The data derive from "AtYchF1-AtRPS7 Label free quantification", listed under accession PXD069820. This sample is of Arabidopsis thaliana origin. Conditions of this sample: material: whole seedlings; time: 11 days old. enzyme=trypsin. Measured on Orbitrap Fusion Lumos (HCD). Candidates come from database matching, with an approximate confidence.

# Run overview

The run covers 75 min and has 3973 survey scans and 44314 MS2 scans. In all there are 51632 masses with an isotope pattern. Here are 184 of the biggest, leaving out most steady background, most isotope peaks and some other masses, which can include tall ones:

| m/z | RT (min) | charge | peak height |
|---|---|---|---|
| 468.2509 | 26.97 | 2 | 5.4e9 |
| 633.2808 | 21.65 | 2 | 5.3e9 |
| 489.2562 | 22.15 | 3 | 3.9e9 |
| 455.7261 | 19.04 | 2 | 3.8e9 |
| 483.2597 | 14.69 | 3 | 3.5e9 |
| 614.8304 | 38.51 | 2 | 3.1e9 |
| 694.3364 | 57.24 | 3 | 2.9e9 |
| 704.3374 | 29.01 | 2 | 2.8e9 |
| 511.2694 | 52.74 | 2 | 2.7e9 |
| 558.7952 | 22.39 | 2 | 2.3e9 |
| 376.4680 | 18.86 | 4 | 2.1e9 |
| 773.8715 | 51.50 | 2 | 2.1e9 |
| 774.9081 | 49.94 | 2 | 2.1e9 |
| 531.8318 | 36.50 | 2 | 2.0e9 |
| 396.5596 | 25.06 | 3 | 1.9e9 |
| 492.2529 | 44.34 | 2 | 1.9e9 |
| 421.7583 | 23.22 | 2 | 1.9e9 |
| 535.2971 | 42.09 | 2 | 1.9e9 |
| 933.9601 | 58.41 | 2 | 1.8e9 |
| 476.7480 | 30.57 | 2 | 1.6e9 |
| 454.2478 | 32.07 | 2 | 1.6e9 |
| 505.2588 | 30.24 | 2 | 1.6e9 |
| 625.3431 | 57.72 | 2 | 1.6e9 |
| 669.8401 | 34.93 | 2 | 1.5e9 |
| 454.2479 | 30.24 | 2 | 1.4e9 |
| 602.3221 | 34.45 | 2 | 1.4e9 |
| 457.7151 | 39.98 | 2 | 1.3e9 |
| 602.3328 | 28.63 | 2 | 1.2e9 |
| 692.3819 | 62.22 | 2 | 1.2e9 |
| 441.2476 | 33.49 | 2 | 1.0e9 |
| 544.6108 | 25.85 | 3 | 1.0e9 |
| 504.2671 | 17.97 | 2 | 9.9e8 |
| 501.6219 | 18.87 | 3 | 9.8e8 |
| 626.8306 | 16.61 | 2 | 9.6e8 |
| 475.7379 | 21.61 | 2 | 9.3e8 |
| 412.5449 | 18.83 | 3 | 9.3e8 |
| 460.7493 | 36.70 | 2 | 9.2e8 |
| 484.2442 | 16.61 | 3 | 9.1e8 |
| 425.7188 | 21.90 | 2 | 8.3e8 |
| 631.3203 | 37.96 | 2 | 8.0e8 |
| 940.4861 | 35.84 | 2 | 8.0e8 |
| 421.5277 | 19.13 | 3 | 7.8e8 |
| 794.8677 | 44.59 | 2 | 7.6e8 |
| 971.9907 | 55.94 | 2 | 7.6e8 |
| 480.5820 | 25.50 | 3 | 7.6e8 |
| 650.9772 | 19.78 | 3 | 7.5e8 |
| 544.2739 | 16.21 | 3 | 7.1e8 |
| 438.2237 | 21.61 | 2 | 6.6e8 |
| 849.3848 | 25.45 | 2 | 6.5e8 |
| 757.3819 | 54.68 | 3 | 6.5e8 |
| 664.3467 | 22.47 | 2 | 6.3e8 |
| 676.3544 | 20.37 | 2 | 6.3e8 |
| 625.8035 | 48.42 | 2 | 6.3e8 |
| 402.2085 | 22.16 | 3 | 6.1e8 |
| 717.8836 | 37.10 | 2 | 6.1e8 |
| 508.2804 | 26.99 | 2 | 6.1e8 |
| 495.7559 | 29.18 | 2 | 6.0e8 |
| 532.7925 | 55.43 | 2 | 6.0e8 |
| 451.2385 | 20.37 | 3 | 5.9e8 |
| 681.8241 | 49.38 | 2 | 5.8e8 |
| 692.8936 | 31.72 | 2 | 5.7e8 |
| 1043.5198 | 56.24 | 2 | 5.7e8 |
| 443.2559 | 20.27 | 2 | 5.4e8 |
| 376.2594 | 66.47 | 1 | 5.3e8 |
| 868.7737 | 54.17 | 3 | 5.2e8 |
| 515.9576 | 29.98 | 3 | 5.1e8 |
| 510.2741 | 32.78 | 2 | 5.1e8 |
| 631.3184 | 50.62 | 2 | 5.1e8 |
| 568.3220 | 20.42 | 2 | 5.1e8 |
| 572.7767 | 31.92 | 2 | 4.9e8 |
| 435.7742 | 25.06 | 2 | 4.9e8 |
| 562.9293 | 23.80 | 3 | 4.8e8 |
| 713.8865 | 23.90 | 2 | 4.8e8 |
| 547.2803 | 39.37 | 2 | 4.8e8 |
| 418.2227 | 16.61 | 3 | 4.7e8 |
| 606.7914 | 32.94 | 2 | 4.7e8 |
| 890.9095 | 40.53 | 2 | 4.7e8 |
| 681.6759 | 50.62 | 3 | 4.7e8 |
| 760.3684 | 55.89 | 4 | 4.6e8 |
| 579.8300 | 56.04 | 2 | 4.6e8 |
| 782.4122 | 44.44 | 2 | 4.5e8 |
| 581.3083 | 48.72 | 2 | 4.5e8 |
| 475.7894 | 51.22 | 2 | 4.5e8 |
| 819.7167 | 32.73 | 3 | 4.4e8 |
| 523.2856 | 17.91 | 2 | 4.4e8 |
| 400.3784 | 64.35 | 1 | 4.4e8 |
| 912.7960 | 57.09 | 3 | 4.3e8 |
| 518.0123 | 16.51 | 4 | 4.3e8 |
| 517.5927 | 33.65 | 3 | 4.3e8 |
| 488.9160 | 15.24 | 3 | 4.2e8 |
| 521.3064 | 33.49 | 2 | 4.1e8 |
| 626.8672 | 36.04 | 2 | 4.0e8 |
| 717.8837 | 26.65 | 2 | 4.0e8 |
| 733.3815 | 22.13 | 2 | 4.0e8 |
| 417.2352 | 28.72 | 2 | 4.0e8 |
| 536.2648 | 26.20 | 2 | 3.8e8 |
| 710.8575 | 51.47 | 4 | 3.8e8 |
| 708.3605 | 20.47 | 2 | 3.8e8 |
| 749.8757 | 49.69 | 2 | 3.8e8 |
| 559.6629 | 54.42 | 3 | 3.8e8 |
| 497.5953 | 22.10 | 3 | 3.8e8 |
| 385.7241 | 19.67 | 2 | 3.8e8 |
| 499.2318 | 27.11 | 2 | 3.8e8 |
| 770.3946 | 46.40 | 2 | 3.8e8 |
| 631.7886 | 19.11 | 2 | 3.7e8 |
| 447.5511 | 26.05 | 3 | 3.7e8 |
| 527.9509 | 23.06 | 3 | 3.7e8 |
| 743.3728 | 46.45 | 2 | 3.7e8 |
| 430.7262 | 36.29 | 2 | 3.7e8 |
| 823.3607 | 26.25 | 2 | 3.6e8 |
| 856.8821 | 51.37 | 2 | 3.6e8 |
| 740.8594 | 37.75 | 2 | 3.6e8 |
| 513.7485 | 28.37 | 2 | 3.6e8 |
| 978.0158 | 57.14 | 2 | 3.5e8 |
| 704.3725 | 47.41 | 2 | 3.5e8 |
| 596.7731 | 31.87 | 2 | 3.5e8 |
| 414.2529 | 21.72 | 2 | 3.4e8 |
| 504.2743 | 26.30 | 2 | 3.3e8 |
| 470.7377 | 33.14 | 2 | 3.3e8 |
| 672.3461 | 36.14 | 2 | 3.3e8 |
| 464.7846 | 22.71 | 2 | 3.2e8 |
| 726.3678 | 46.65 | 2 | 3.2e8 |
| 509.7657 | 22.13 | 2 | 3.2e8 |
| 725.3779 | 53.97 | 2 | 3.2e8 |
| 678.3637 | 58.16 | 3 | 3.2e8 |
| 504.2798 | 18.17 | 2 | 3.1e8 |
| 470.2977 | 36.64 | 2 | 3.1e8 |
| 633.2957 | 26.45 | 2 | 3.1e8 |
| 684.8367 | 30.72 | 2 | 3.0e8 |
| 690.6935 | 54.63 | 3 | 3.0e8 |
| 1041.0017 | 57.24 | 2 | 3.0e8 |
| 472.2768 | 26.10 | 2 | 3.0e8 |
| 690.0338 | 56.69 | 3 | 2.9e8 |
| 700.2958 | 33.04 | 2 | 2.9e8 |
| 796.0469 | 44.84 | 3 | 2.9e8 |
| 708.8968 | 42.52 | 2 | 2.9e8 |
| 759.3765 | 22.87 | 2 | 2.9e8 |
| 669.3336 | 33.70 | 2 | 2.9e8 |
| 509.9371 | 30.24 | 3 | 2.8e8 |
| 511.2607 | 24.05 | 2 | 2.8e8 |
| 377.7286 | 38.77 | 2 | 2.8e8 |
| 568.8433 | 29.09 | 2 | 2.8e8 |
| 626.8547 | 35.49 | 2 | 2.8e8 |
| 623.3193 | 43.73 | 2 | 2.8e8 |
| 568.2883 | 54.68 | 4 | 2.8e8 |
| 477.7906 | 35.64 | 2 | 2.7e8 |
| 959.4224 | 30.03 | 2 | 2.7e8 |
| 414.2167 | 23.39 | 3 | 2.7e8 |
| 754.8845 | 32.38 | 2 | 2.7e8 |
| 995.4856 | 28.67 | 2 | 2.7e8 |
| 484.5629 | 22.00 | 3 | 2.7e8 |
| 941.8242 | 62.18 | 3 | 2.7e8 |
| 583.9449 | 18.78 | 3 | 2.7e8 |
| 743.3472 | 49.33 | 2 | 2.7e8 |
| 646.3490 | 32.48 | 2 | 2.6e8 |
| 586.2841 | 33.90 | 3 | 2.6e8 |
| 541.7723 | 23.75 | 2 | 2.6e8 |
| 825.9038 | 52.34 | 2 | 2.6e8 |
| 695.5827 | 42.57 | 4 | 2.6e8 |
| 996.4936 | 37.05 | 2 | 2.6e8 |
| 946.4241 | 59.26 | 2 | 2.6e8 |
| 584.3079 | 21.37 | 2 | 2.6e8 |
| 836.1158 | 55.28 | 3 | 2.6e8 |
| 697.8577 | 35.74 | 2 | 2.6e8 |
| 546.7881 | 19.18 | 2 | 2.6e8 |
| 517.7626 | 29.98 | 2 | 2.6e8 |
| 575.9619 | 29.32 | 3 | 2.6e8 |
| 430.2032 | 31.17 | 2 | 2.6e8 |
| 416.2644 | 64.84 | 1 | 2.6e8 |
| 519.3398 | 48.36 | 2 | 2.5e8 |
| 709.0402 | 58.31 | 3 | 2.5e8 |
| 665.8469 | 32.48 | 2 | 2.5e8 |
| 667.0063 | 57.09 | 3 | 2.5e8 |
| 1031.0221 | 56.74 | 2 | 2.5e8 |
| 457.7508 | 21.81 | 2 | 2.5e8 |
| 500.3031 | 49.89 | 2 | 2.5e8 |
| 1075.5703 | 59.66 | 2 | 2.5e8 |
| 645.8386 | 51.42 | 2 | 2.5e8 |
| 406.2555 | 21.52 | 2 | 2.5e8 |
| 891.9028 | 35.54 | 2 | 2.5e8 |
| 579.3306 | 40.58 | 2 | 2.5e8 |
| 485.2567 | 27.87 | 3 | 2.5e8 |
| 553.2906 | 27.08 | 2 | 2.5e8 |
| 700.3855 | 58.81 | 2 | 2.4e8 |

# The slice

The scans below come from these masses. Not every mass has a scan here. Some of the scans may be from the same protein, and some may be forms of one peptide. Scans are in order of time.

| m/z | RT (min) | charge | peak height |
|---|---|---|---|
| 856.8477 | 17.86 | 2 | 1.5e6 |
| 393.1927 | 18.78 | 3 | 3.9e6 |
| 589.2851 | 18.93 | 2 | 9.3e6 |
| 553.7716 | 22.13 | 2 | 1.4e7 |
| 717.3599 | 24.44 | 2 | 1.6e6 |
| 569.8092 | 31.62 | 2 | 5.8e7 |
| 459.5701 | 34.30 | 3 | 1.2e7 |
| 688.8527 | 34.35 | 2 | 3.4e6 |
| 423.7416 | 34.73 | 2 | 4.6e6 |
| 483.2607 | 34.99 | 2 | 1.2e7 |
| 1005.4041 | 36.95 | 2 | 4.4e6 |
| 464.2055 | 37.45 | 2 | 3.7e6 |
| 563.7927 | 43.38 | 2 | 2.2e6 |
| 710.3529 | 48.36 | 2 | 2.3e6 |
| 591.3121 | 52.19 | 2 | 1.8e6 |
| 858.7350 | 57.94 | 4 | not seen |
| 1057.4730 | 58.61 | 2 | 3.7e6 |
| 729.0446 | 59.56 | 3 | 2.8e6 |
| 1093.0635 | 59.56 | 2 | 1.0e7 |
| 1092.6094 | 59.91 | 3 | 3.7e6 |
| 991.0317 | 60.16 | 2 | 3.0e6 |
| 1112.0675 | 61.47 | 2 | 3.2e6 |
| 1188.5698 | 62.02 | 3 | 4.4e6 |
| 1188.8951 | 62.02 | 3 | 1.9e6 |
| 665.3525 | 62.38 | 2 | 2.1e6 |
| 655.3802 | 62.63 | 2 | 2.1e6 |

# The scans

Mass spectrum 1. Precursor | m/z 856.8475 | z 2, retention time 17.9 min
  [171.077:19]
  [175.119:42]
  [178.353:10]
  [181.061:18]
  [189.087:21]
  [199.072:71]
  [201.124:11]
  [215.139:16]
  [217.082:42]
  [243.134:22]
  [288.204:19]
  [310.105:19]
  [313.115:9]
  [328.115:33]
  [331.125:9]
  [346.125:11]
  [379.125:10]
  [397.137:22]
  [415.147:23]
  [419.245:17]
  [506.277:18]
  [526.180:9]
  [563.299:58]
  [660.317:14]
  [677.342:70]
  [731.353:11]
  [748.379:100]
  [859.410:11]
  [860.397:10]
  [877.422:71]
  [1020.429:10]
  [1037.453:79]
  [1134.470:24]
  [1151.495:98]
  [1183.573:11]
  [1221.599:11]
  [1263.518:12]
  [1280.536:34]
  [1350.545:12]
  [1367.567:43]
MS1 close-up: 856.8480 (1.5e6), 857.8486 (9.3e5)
Sequence: ESESENC[+57.0215]EANGSMLR
Estimated confidence: confident
Protein: 3-oxo-Delta(4,5)-steroid 5-beta-reductase (VEP1, Q9STX2)
Peak assignments: 748.38 -> y7, 1151.50 -> y10, 1037.45 -> y9, 199.07 -> b2-H2O, 877.42 -> y8, 677.34 -> y6, 563.30 -> y5, 1367.57 -> y12, 175.12 -> y1, 217.08 -> b2, 1280.54 -> y11, 328.12 -> b3-H2O, 1134.47 -> y10-NH3, 415.15 -> b4-H2O, 189.09 -> a2, 288.20 -> y2, 506.28 -> y4, 419.25 -> y3, 660.32 -> y6-NH3, 1350.55 -> y12-NH3, 1263.52 -> y11-NH3, 346.13 -> b3, 731.35 -> y7-NH3, 859.41 -> y8-H2O, 1020.43 -> y9-NH3, 860.40 -> y8-NH3, 313.12 -> internal SEN-H2O, 331.13 -> internal SEN

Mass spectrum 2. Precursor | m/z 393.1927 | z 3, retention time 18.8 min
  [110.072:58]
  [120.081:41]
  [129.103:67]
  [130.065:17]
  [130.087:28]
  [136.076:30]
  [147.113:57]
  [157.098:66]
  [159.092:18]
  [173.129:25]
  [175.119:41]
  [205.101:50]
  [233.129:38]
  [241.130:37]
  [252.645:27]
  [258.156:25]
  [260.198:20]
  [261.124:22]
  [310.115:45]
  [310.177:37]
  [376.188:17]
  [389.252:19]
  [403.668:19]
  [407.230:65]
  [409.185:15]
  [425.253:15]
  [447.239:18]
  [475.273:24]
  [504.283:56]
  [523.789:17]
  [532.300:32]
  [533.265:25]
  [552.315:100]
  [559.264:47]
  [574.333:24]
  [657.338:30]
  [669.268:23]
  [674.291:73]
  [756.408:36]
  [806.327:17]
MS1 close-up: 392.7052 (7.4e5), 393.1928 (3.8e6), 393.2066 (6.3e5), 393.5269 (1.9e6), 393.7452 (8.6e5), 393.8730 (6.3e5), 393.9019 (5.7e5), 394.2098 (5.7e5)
Sequence: TRWDDPPYK
Estimated confidence: confident
Protein: Alpha-xylosidase 1 (XYL1, Q9S7Y7)
Peak assignments: 674.29 -> b5, 129.10 -> y1-H2O, 407.23 -> y3, 147.11 -> y1, 504.28 -> y4, 559.26 -> b4, 310.18 -> y2, 241.13 -> b2-NH3, 136.08 -> imm Y, 130.09 -> y1-NH3, 252.65 -> y4++, 258.16 -> b2, 159.09 -> imm W

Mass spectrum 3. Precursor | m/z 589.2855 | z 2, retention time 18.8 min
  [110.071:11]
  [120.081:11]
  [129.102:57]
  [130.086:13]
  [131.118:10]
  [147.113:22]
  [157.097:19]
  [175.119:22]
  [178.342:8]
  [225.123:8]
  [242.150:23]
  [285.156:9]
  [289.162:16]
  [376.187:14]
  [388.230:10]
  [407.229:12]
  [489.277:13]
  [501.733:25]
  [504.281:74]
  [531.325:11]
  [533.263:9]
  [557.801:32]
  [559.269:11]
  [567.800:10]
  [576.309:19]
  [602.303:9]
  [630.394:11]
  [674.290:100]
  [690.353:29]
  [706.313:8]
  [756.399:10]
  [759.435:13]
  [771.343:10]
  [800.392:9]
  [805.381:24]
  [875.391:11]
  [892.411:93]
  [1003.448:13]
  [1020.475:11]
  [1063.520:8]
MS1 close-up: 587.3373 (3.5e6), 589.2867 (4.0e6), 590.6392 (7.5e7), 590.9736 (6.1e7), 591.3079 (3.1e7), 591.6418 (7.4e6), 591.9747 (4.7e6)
Same neutral mass as scan 2, in a different charge state and at about the same time. Shared peaks include scan 2's b4, b5, y1, y3 and y4.
Sequence: TRWDDPPYK
Estimated confidence: confident
Protein: Alpha-xylosidase 1 (XYL1, Q9S7Y7)
Peak assignments: 674.29 -> b5, 504.28 -> y4, 129.10 -> y1-H2O, 147.11 -> y1, 130.09 -> y1-NH3, 407.23 -> y3, 559.27 -> b4, 771.34 -> b6

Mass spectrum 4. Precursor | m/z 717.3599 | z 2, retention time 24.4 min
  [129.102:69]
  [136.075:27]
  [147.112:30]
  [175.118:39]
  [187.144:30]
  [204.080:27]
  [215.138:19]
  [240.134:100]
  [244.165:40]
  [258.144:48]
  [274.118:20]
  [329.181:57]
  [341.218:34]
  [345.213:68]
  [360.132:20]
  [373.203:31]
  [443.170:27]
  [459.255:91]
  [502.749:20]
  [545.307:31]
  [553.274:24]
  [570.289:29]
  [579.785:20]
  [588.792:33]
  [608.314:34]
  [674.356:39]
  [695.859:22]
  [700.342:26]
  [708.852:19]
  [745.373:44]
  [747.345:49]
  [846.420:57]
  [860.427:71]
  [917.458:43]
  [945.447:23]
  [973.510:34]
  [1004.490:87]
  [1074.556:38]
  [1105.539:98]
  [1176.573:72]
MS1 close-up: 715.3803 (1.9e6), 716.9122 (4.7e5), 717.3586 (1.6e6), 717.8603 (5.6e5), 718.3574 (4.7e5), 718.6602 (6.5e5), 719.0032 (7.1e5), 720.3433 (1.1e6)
Sequence: [+43.0058]-TIATSATHYNGVR
Estimated confidence: fairly confident
Protein: Alpha-xylosidase 1 (XYL1, Q9S7Y7)
Peak assignments: 240.13 -> b2-H2O, 1105.54 -> y10, 1004.49 -> y9, 1176.57 -> y11, 846.42 -> y7, 329.18 -> b3, 258.14 -> b2, 745.37 -> y6, 917.46 -> y8, 175.12 -> y1, 608.31 -> y5, 588.79 -> y11++, 570.29 -> b6-H2O, 136.08 -> imm Y, 553.27 -> y10++, 502.75 -> y9++, 579.79 -> y11-H2O++, 708.85 -> p-NH3++

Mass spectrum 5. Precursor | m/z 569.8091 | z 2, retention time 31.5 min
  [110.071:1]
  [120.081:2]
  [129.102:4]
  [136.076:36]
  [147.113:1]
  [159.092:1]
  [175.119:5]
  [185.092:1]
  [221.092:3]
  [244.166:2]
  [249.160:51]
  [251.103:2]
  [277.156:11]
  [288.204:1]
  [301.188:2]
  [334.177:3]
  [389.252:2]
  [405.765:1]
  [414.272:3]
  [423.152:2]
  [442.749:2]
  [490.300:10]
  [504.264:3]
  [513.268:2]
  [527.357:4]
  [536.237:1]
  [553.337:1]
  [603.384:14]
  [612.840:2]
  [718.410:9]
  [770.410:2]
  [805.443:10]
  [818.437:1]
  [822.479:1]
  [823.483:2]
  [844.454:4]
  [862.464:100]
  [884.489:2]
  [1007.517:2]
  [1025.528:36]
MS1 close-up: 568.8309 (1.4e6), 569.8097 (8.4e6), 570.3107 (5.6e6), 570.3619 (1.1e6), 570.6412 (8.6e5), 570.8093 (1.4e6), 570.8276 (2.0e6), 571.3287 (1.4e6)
Sequence: IYGSDITTLR
Estimated confidence: confident
Protein: Alpha-xylosidase 1 (XYL1, Q9S7Y7)
Peak assignments: 862.46 -> y8, 249.16 -> a2, 136.08 -> imm Y, 1025.53 -> y9, 603.38 -> y5, 277.16 -> b2, 805.44 -> y7, 490.30 -> y4, 718.41 -> y6, 175.12 -> y1, 844.45 -> y8-H2O, 504.26 -> y9-H2O++, 221.09 -> internal YG, 334.18 -> b3, 389.25 -> y3, 513.27 -> y9++, 423.15 -> internal YGSD, 1007.52 -> y9-H2O, 536.24 -> b5, 288.20 -> y2

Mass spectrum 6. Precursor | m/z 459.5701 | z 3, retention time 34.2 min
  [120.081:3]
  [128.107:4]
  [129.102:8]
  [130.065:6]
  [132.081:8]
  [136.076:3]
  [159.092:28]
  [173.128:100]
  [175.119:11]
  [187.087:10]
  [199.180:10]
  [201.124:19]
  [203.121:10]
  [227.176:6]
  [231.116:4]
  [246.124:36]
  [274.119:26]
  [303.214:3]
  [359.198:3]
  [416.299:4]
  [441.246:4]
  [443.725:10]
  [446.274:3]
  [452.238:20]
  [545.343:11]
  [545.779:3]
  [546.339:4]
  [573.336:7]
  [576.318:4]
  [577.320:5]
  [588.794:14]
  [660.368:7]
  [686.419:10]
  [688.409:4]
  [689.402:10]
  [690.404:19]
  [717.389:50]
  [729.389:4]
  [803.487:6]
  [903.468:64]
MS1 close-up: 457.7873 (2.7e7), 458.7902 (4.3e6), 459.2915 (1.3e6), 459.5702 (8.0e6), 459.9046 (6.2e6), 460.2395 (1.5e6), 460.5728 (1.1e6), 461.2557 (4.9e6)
Sequence: TVSWWGDEIKR
Estimated confidence: confident
Protein: Alpha-xylosidase 1 (XYL1, Q9S7Y7)
Peak assignments: 173.13 -> a2, 903.47 -> y7, 717.39 -> y6, 246.12 -> internal SW-CO, 159.09 -> imm W, 274.12 -> internal SW, 452.24 -> y7++, 201.12 -> b2, 588.79 -> y9++, 545.34 -> y4, 175.12 -> y1, 443.73 -> y7-NH3++, 660.37 -> y5, 416.30 -> y3, 303.21 -> y2, 359.20 -> y6++

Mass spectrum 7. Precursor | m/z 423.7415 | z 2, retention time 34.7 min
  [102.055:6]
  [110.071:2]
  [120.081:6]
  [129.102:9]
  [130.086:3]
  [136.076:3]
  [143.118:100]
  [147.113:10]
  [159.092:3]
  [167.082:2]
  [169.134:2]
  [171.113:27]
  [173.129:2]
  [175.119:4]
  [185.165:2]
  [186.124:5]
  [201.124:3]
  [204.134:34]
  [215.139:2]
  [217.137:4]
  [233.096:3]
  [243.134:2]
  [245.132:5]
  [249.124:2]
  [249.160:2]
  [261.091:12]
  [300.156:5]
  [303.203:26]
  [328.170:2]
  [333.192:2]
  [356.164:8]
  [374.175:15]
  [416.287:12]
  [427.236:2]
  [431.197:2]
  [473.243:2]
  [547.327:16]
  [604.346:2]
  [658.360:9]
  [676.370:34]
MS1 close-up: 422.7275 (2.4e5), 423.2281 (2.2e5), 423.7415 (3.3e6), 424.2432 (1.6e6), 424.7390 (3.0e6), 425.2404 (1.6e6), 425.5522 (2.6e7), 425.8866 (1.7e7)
Sequence: GLEMLVGK
Estimated confidence: confident
Protein: Alpha-xylosidase 1 (XYL1, Q9S7Y7) (or a close relative)
Peak assignments: 143.12 -> a2, 676.37 -> y6, 204.13 -> y2, 171.11 -> b2, 303.20 -> y3, 547.33 -> y5, 374.18 -> internal LEM, 416.29 -> y4, 261.09 -> internal EM, 147.11 -> y1, 658.36 -> y6-H2O, 129.10 -> y1-H2O, 356.16 -> internal LEM-H2O, 102.06 -> imm E, 245.13 -> internal ML, 300.16 -> b3, 186.12 -> y2-H2O, 217.14 -> internal ML-CO, 130.09 -> y1-NH3, 233.10 -> internal EM-CO, 215.14 -> internal LE-CO, 473.24 -> internal EMLV, 243.13 -> internal LE, 431.20 -> b4

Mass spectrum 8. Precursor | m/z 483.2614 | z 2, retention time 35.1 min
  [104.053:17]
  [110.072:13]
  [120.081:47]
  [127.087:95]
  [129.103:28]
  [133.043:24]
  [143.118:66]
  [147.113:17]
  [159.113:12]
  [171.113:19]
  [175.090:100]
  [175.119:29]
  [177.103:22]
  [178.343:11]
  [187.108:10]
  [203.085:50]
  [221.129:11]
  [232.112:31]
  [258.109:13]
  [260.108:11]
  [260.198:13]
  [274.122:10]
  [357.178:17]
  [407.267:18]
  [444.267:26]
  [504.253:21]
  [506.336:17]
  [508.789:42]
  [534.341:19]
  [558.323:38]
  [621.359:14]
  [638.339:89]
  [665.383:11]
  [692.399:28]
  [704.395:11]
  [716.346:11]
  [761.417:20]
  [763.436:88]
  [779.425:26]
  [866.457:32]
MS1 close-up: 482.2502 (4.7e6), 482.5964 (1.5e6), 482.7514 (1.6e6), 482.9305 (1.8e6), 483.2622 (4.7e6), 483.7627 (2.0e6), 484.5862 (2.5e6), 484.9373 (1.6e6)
Sequence: AMAADVFIK
Estimated confidence: confident
Protein: Alpha-xylosidase 1 (XYL1, Q9S7Y7)
Peak assignments: 175.09 -> a2, 763.44 -> y7, 203.09 -> b2, 120.08 -> imm F, 129.10 -> y1-H2O, 692.40 -> y6, 407.27 -> y3, 104.05 -> imm M, 357.18 -> internal AADV, 147.11 -> y1, 506.34 -> y4, 621.36 -> y5, 260.20 -> y2, 258.11 -> internal AAD, 274.12 -> b3

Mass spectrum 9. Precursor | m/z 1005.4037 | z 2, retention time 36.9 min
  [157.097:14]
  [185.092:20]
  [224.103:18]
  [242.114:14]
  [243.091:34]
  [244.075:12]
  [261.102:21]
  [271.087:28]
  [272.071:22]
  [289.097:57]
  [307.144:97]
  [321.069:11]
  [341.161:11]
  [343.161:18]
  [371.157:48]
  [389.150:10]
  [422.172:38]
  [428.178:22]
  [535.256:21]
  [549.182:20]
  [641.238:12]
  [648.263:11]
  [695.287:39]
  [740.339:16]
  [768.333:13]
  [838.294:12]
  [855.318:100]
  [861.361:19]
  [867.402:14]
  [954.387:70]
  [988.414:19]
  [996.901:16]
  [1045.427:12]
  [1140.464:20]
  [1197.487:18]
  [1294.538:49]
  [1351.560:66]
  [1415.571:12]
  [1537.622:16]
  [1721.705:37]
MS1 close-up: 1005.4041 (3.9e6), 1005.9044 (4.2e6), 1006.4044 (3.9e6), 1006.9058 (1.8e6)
Sequence: QC[+57.0215]PSGEGPGWVC[+57.0215]C[+57.0215]LDC[+57.0215]K
Estimated confidence: confident
Protein: Alpha-xylosidase 1 (XYL1, Q9S7Y7)
Peak assignments: 855.32 -> y6, 307.14 -> y2, 954.39 -> y7, 1351.56 -> y11, 289.10 -> b2, 1294.54 -> y10, 371.16 -> internal PSGE, 695.29 -> y5, 422.17 -> y3, 1721.71 -> y15, 271.09 -> b2-H2O, 272.07 -> b2-NH3, 428.18 -> internal PSGEG, 261.10 -> a2, 535.26 -> y4, 185.09 -> internal PS, 1140.46 -> y8, 549.18 -> internal C[+57.0215]C[+57.0215]LD, 861.36 -> y15++, 224.10 -> internal PSG-H2O, 1197.49 -> y9, 1537.62 -> y13, 157.10 -> internal PS-CO, 242.11 -> internal PSG, 641.24 -> b6-H2O, 838.29 -> y6-NH3, 321.07 -> internal C[+57.0215]C[+57.0215], 341.16 -> internal PGW, 389.15 -> internal C[+57.0215]LD

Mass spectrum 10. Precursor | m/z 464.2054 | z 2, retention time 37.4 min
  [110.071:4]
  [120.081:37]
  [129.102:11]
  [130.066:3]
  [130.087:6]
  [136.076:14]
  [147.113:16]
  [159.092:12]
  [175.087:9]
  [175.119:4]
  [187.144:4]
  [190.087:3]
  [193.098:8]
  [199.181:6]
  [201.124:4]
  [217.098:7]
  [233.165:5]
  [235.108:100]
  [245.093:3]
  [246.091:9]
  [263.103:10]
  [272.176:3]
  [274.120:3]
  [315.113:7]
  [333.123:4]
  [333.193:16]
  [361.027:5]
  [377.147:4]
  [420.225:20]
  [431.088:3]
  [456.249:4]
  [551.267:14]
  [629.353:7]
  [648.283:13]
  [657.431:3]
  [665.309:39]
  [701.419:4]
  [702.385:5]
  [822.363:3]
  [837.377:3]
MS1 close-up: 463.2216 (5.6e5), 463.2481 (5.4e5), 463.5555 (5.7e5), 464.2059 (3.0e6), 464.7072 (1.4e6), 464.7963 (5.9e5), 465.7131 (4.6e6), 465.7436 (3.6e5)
Sequence: DFNMSWK
Estimated confidence: confident
Protein: Alpha-xylosidase 1 (XYL1, Q9S7Y7)
Peak assignments: 235.11 -> a2, 665.31 -> y5, 120.08 -> imm F, 420.23 -> y3, 333.19 -> y2, 147.11 -> y1, 551.27 -> y4, 648.28 -> y5-NH3, 159.09 -> imm W, 129.10 -> y1-H2O, 263.10 -> b2, 246.09 -> internal NM, 315.11 -> internal NMS-H2O, 130.09 -> y1-NH3, 377.15 -> b3, 333.12 -> internal NMS, 274.12 -> internal SW, 245.09 -> b2-H2O

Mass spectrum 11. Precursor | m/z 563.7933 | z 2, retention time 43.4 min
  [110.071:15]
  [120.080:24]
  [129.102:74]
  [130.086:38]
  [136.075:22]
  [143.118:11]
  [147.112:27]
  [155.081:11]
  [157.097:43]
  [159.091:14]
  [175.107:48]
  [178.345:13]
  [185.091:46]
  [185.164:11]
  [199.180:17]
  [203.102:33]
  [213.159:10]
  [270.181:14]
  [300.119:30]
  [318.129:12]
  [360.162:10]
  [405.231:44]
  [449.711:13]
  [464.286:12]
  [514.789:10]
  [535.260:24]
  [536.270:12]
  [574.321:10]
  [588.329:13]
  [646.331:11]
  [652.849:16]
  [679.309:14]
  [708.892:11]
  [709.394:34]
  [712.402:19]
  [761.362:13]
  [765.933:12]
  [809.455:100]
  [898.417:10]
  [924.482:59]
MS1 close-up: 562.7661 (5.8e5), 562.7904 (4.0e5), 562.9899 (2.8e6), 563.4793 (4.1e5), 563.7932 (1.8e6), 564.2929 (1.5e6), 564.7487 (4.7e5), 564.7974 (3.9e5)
Sequence: TTDPFTFAVK
Estimated confidence: confident
Protein: Alpha-xylosidase 1 (XYL1, Q9S7Y7)
Peak assignments: 809.46 -> y7, 129.10 -> y1-H2O, 924.48 -> y8, 175.11 -> a2, 185.09 -> b2-H2O, 405.23 -> y7++, 130.09 -> y1-NH3, 203.10 -> b2, 300.12 -> b3-H2O, 147.11 -> y1, 120.08 -> imm F, 712.40 -> y6, 318.13 -> b3, 464.29 -> y4

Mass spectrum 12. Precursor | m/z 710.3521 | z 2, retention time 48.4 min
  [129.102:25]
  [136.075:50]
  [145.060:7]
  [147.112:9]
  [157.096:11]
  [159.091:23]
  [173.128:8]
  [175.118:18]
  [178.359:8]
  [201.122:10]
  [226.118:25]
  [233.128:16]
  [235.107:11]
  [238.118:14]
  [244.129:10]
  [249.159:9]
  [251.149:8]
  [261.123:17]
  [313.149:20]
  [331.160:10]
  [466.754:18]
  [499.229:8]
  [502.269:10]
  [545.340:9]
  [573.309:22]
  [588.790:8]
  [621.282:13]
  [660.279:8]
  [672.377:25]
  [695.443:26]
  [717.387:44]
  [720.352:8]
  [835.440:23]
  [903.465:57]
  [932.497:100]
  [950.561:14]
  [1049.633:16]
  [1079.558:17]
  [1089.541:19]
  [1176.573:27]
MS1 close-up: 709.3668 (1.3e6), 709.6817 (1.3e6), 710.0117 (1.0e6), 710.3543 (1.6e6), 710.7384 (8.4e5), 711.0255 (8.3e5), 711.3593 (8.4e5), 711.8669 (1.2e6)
Against scan 6, the neutral mass is about 43.00 Da heavier. Recurring here: that scan's y1, y4, y6, y7 and y9++. Shifted by that mass: that scan's b2 to 244.13.
Sequence: [+43.0058]-TVSWWGDEIKR
Estimated confidence: fairly confident
Protein: Alpha-xylosidase 1 (XYL1, Q9S7Y7)
Peak assignments: 903.47 -> y7, 717.39 -> y6, 1176.57 -> y9, 226.12 -> b2-H2O, 159.09 -> imm W, 313.15 -> b3-H2O, 1089.54 -> y8, 175.12 -> y1, 244.13 -> b2, 331.16 -> b3, 545.34 -> y4, 499.23 -> b4-H2O, 588.79 -> y9++, 145.06 -> b1

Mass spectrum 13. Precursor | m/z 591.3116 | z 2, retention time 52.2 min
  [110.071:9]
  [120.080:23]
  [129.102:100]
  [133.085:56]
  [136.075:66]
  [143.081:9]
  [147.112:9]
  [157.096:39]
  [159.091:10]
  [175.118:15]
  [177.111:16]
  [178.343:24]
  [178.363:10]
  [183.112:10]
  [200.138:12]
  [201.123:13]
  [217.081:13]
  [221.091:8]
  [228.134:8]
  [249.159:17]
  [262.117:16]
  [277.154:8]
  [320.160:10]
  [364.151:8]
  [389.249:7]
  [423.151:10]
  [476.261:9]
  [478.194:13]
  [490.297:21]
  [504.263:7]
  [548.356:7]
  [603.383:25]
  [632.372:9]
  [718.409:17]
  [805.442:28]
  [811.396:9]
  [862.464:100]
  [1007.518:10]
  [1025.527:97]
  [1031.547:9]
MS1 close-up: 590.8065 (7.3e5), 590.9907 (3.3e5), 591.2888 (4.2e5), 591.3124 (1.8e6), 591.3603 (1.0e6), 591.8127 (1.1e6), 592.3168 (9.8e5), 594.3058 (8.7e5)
Relative to scan 5, the neutral mass is about 43.01 Da heavier. Recurring here: scan 5's y1, y3, y4, y5, y6, y7, y8 and y9. Moved by the same mass: scan 5's b2 to 320.16.
Sequence: [+43.0058]-IYGSDITTLR
Estimated confidence: fairly confident
Protein: Alpha-xylosidase 1 (XYL1, Q9S7Y7)
Peak assignments: 129.10 -> a1, 862.46 -> y8, 1025.53 -> y9, 136.08 -> imm Y, 157.10 -> b1, 805.44 -> y7, 603.38 -> y5, 490.30 -> y4, 718.41 -> y6, 175.12 -> y1, 320.16 -> b2, 423.15 -> internal YGSD, 1007.52 -> b9, 221.09 -> internal YG, 504.26 -> y9-H2O++, 389.25 -> y3

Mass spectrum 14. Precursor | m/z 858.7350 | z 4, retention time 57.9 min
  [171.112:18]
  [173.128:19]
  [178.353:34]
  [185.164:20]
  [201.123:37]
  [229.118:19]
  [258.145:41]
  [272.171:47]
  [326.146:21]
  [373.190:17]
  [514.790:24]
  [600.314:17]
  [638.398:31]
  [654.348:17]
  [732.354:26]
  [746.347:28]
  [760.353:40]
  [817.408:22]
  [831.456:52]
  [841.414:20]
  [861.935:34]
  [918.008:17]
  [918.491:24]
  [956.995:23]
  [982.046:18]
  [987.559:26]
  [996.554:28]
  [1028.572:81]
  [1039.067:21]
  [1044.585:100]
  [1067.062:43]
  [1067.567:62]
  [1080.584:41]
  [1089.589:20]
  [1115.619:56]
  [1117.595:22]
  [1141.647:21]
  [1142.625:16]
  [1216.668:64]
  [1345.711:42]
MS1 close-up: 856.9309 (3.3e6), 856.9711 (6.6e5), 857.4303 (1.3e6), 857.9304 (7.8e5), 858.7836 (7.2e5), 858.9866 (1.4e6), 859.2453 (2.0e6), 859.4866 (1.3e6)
Sequence: RVTLPAPLNFVNVHLYQNTILPTQQGGLISK
Estimated confidence: tentative
Protein: Alpha-xylosidase 1 (XYL1, Q9S7Y7), if the peptide is right
Peak assignments: 1028.57 -> y10, 1080.58 -> b19-H2O++, 638.40 -> b6, 514.79 -> y10++, 1141.65 -> y11, 1039.07 -> b18++, 1089.59 -> b19++, 982.05 -> b17++, 918.01 -> b16++

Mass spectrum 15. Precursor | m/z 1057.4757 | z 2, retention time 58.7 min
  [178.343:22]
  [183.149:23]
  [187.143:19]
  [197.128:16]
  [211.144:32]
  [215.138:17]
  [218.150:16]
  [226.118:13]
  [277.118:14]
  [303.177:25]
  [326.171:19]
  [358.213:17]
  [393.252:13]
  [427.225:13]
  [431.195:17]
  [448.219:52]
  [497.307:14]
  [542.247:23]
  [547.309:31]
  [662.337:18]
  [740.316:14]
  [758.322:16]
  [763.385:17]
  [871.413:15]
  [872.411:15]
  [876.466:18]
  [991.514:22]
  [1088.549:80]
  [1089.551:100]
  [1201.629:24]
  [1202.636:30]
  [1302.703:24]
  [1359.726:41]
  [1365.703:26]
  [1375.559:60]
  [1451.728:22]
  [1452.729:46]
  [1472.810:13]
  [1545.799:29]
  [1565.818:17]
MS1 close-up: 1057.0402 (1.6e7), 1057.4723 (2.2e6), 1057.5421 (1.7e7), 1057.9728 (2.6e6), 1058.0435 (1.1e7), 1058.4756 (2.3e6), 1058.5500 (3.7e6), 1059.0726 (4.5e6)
Sequence: PLFFSFPEYTEC[+57.0215]YGNSR
Estimated confidence: tentative
Protein: Alpha-xylosidase 1 (XYL1, Q9S7Y7), if the peptide is right
Peak assignments: 1375.56 -> y11, 211.14 -> b2, 183.15 -> a2, 358.21 -> b3

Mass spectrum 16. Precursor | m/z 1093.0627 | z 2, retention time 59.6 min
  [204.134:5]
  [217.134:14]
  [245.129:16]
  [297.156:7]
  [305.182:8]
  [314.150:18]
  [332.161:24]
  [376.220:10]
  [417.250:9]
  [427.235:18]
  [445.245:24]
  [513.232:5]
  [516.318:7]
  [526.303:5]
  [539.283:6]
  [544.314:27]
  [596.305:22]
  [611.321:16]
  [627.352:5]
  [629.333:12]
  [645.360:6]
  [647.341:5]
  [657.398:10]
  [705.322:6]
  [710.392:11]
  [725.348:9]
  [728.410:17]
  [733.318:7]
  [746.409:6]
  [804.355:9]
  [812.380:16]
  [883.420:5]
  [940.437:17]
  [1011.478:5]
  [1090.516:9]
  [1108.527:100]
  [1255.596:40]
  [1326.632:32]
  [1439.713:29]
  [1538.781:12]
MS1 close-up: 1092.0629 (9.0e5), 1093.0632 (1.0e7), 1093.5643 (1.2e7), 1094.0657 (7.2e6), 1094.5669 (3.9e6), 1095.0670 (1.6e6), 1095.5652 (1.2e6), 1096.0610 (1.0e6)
Sequence: TTPFSLVIAFPAGASEGYATGK
Estimated confidence: confident
Protein: Alpha-xylosidase 1 (XYL1, Q9S7Y7)
Peak assignments: 1108.53 -> y12, 1255.60 -> y13, 1326.63 -> y14, 1439.71 -> y15, 544.31 -> internal PFSLV, 332.16 -> internal PFS, 445.25 -> internal PFSL, 596.31 -> y6, 314.15 -> internal PFS-H2O, 940.44 -> y10, 812.38 -> y8, 245.13 -> internal PF, 217.13 -> internal PF-CO, 629.33 -> b6-H2O, 1538.78 -> y16, 657.40 -> internal PFSLVI, 376.22 -> y4, 1090.52 -> y12-H2O, 725.35 -> y7, 305.18 -> y3, 297.16 -> internal PAGA, 746.41 -> b7, 539.28 -> y5, 1011.48 -> y11, 513.23 -> internal PAGASE, 204.13 -> y2, 647.34 -> b6, 883.42 -> y9

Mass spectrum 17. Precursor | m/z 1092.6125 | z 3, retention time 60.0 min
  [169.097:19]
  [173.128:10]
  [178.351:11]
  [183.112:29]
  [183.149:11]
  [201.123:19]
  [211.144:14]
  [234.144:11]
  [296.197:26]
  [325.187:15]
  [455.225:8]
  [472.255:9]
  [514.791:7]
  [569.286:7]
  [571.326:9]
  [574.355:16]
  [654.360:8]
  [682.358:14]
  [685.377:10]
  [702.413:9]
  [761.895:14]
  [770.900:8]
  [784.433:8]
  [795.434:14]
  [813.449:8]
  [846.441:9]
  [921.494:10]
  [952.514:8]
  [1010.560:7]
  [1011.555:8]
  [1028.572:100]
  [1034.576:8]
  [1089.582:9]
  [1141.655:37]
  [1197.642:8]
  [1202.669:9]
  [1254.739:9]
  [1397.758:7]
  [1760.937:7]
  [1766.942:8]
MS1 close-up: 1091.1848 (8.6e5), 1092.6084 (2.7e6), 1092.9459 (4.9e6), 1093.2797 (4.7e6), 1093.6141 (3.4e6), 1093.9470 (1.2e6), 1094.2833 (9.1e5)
Sequence: VTLPAPLNFVNVHLYQNTILPTQQGGLISK
Estimated confidence: fairly confident
Protein: Alpha-xylosidase 1 (XYL1, Q9S7Y7)
Peak assignments: 1028.57 -> y10, 1141.66 -> y11, 183.11 -> b2-H2O, 296.20 -> b3-H2O, 201.12 -> b2, 169.10 -> internal PA, 574.36 -> y6, 325.19 -> internal PLN, 211.14 -> internal LP, 183.15 -> internal LP-CO, 234.14 -> y2, 173.13 -> a2, 1254.74 -> y12, 472.26 -> internal PLNF, 702.41 -> y7, 571.33 -> y11++, 455.23 -> internal PTQQ, 813.45 -> y8-NH3, 952.51 -> b17-NH3++, 1011.56 -> y10-H2O iso1, 1010.56 -> y10-H2O, 514.79 -> y10++, 1760.94 -> y16, 1397.76 -> y25++

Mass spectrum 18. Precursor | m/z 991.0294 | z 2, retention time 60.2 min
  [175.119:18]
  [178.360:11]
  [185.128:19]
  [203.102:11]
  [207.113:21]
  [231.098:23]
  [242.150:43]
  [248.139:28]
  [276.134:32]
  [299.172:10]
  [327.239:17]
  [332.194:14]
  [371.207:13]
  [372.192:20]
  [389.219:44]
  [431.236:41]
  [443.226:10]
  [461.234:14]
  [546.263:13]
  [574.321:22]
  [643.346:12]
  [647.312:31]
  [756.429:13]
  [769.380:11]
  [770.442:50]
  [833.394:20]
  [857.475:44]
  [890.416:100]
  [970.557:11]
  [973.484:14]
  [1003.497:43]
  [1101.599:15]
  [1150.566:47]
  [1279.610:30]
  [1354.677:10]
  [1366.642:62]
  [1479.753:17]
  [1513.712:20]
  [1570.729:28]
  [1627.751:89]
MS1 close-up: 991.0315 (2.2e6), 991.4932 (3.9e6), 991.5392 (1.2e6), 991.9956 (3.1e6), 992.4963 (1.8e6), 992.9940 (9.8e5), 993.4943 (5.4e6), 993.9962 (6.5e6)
Sequence: QFLLGSSFMISPVLEQGK
Estimated confidence: confident
Protein: Alpha-xylosidase 1 (XYL1, Q9S7Y7)
Peak assignments: 770.44 -> y7, 389.22 -> b3, 857.48 -> y8, 276.13 -> b2, 248.14 -> a2, 574.32 -> y5, 372.19 -> b3-NH3, 1479.75 -> y14, 1101.60 -> y10, 461.23 -> y4, 332.19 -> y3, 371.21 -> b3-H2O, 970.56 -> y9, 443.23 -> y4-H2O
Further peaks fit a co-eluting peptide: LAGIGGFSEFLGWTDQQR/2 at m/z 991.49, with 175.12 -> y1, 185.13 -> b2, 242.15 -> b3, 431.24 -> y3, 546.26 -> y4, 647.31 -> y5, 833.39 -> y6, 890.42 -> y7, 1003.50 -> y8, 1150.57 -> y9, 1279.61 -> y10, 1366.64 -> y11, 1513.71 -> y12, 1570.73 -> y13, 1627.75 -> y14

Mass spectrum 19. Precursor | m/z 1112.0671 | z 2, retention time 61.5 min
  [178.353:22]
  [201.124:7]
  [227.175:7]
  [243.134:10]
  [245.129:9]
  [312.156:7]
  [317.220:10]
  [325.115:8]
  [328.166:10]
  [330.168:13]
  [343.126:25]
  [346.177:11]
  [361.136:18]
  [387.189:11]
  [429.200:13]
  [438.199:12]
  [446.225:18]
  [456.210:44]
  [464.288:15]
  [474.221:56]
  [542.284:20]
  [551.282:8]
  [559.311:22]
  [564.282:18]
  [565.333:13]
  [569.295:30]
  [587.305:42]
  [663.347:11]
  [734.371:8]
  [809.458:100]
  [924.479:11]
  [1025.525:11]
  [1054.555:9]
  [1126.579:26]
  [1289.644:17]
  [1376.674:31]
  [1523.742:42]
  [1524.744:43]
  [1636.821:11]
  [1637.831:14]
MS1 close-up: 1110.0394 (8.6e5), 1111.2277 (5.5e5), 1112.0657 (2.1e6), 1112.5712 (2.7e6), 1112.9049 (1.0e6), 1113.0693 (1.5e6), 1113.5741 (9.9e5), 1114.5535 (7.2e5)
Compared with scan 11, this peptide measures about 1096.55 Da heavier. Shared peaks include that scan's y4, y7 and y8.
Sequence: ISGSELIFSYTTDPFTFAVK
Estimated confidence: confident
Protein: Alpha-xylosidase 1 (XYL1, Q9S7Y7)
Peak assignments: 809.46 -> y7, 474.22 -> b5, 456.21 -> b5-H2O, 1524.74 -> y13 iso1, 587.31 -> b6, 1523.74 -> y13, 1376.67 -> y12, 569.30 -> b6-H2O, 1126.58 -> y10, 559.31 -> a6, 446.23 -> a5, 564.28 -> internal PFTFA, 361.14 -> internal SGSE, 1289.64 -> y11, 464.29 -> y4, 1637.83 -> y14 iso1, 330.17 -> internal SEL, 565.33 -> y5, 346.18 -> internal PFT, 1025.53 -> y9, 924.48 -> y8, 387.19 -> internal GSEL, 1636.82 -> y14, 663.35 -> internal PFTFAV, 328.17 -> internal PFT-H2O, 243.13 -> internal EL, 317.22 -> y3, 245.13 -> internal PF, 227.18 -> internal LI, 312.16 -> internal SEL-H2O, 201.12 -> b2

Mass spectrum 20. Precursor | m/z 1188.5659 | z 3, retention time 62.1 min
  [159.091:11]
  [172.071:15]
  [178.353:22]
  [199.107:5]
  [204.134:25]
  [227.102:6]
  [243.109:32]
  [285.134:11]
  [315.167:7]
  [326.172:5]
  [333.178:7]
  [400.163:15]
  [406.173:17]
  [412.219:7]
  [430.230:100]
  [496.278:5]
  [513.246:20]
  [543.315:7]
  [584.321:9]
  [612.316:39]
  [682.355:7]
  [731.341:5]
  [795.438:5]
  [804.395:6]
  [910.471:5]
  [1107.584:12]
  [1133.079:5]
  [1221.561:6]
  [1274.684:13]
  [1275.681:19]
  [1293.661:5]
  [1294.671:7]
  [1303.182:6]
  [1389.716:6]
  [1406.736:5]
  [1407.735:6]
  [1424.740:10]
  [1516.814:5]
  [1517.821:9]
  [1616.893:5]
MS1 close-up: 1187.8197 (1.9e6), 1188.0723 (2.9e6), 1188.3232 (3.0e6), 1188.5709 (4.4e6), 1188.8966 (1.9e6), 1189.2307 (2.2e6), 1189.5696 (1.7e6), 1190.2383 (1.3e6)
Sequence: FHDLVPIDGLWIDMNEVSNFC[+57.0215]SGLC[+57.0215]TIPEGK
Estimated confidence: fairly confident
Protein: Alpha-xylosidase 1 (XYL1, Q9S7Y7)
Peak assignments: 430.23 -> y4, 612.32 -> b5, 204.13 -> y2, 513.25 -> b4, 400.16 -> b3, 1107.58 -> b10, 159.09 -> imm W, 285.13 -> b2, 584.32 -> a5, 1294.67 -> b11 iso1, 682.36 -> internal PIDGLW, 543.32 -> y5, 412.22 -> y4-H2O, 315.17 -> y3-H2O, 333.18 -> y3, 1407.74 -> b12 iso1, 1221.56 -> y11, 804.40 -> y7, 227.10 -> internal PE, 1293.66 -> b11, 326.17 -> internal PID, 496.28 -> internal PIDGL, 1406.74 -> b12, 199.11 -> internal PE-CO

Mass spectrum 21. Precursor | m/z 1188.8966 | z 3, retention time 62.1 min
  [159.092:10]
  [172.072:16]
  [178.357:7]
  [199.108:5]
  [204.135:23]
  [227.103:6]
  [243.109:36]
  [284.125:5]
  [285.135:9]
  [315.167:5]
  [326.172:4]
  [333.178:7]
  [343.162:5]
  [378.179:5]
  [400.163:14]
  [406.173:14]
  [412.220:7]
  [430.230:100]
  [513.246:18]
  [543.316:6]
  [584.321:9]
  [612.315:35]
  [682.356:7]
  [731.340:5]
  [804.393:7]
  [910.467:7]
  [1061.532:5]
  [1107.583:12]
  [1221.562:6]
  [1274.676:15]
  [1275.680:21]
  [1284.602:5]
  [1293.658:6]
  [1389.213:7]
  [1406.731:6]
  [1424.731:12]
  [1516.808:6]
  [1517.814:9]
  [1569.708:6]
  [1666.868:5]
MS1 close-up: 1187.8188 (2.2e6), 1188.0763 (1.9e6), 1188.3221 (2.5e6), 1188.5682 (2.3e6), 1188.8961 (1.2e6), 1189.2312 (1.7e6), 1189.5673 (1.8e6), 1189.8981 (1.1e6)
Sequence: FHDLVPIDGLWIDMNEVSNFC[+57.0215]SGLC[+57.0215]TIPEGK selected as M+1
Estimated confidence: confident
Protein: Alpha-xylosidase 1 (XYL1, Q9S7Y7)
Peak assignments: 430.23 -> y4, 612.32 -> b5, 204.14 -> y2, 513.25 -> b4, 400.16 -> b3, 1107.58 -> b10, 159.09 -> imm W, 584.32 -> a5, 285.14 -> b2, 804.39 -> y7, 333.18 -> y3, 682.36 -> internal PIDGLW, 412.22 -> y4-H2O, 1221.56 -> y11, 1293.66 -> b11, 227.10 -> internal PE, 1569.71 -> y14, 543.32 -> y5, 1061.53 -> y10, 284.13 -> internal PEG, 315.17 -> y3-H2O, 199.11 -> internal PE-CO, 343.16 -> internal NEV, 326.17 -> internal PID

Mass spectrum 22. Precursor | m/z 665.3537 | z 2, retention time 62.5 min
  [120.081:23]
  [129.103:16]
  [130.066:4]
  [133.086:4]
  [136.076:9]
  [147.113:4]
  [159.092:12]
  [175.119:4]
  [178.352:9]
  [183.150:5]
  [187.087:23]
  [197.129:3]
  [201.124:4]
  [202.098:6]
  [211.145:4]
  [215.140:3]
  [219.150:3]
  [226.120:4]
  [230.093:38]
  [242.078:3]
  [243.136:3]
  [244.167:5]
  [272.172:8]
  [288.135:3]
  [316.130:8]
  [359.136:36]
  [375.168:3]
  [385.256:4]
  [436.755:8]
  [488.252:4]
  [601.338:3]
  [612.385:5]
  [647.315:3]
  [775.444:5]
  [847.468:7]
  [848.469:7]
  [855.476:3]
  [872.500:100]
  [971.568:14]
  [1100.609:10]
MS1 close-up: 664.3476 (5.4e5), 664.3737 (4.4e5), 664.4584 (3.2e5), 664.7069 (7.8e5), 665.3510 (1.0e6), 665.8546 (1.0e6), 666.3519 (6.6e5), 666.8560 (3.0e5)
Sequence: [+43.0058]-WEVPYNLLPR
Estimated confidence: fairly confident
Protein: Alpha-xylosidase 1 (XYL1, Q9S7Y7)
Peak assignments: 872.50 -> y7, 230.09 -> b1, 359.14 -> b2, 971.57 -> y8, 159.09 -> imm W, 1100.61 -> y9, 136.08 -> imm Y, 272.17 -> y2, 436.76 -> y7++, 202.10 -> a1, 183.15 -> internal LP-CO, 775.44 -> y6, 612.39 -> y5, 175.12 -> y1, 385.26 -> y3, 211.15 -> internal LP, 488.25 -> internal PYNL, 375.17 -> internal PYN, 197.13 -> internal VP, 855.48 -> y7-NH3, 601.34 -> internal PYNLL

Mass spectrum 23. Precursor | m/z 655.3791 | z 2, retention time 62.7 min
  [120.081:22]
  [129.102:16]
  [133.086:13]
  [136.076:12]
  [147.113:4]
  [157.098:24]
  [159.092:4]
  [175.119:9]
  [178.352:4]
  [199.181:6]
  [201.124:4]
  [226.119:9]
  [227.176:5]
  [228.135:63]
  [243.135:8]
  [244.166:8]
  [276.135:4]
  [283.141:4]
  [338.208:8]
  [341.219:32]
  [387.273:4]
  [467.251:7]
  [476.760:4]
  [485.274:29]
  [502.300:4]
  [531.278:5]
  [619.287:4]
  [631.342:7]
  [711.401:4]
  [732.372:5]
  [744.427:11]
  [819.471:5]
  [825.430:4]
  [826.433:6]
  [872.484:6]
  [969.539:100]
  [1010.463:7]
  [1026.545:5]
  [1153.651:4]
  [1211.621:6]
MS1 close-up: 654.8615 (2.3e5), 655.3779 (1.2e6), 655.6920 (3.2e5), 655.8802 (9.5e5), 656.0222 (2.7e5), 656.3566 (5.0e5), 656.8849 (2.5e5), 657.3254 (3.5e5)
Sequence: unknown

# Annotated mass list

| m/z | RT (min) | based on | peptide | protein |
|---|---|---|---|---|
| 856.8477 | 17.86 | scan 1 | ESESENC[+57.0215]EANGSMLR | VEP1 |
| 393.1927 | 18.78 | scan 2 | TRWDDPPYK | XYL1 |
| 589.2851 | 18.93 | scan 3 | TRWDDPPYK | XYL1 |
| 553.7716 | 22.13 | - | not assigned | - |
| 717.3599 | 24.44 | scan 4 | [+43.0058]-TIATSATHYNGVR | XYL1 |
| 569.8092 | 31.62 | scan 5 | IYGSDITTLR | XYL1 |
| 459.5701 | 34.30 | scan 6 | TVSWWGDEIKR | XYL1 |
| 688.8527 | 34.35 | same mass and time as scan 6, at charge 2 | TVSWWGDEIKR | XYL1 |
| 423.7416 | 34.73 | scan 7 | GLEMLVGK | XYL1 (or a close relative) |
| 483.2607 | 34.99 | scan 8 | AMAADVFIK | XYL1 |
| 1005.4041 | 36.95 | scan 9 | QC[+57.0215]PSGEGPGWVC[+57.0215]C[+57.0215]LDC[+57.0215]K | XYL1 |
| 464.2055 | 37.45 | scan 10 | DFNMSWK | XYL1 |
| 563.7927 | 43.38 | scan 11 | TTDPFTFAVK | XYL1 |
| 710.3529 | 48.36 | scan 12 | [+43.0058]-TVSWWGDEIKR | XYL1 |
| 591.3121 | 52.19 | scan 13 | [+43.0058]-IYGSDITTLR | XYL1 |
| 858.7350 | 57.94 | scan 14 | RVTLPAPLNFVNVHLYQNTILPTQQGGLISK (uncertain) | XYL1, if the peptide is right |
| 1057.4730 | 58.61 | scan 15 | PLFFSFPEYTEC[+57.0215]YGNSR (uncertain) | XYL1, if the peptide is right |
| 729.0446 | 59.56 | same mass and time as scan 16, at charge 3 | TTPFSLVIAFPAGASEGYATGK | XYL1 |
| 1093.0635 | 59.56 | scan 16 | TTPFSLVIAFPAGASEGYATGK | XYL1 |
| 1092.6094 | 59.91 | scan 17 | VTLPAPLNFVNVHLYQNTILPTQQGGLISK | XYL1 |
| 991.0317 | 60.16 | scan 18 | QFLLGSSFMISPVLEQGK | XYL1 |
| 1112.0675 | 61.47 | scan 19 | ISGSELIFSYTTDPFTFAVK | XYL1 |
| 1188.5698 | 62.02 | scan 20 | FHDLVPIDGLWIDMNEVSNFC[+57.0215]SGLC[+57.0215]TIPEGK | XYL1 |
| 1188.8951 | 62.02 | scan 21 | FHDLVPIDGLWIDMNEVSNFC[+57.0215]SGLC[+57.0215]TIPEGK selected as M+1 | XYL1 |
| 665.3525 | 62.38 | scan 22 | [+43.0058]-WEVPYNLLPR | XYL1 |
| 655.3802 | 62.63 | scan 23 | not assigned | - |

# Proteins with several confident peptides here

- Scans 2, 3, 4, 5, 6, 7, 8, 9, 10, 11, 12, 13, 16, 17, 18, 19, 20, 21 and 22: 15 peptides of Alpha-xylosidase 1 (XYL1, Q9S7Y7). These scans cover residues 60-69, 92-101, 124-143, 384-392, 417-475, 480-488, 502-514, 689-706, 736-765, 769-790 and 897-911 of its 915 residues. 1 of the peptides could also come from a close relative. Scans 14 and 15 may belong here too.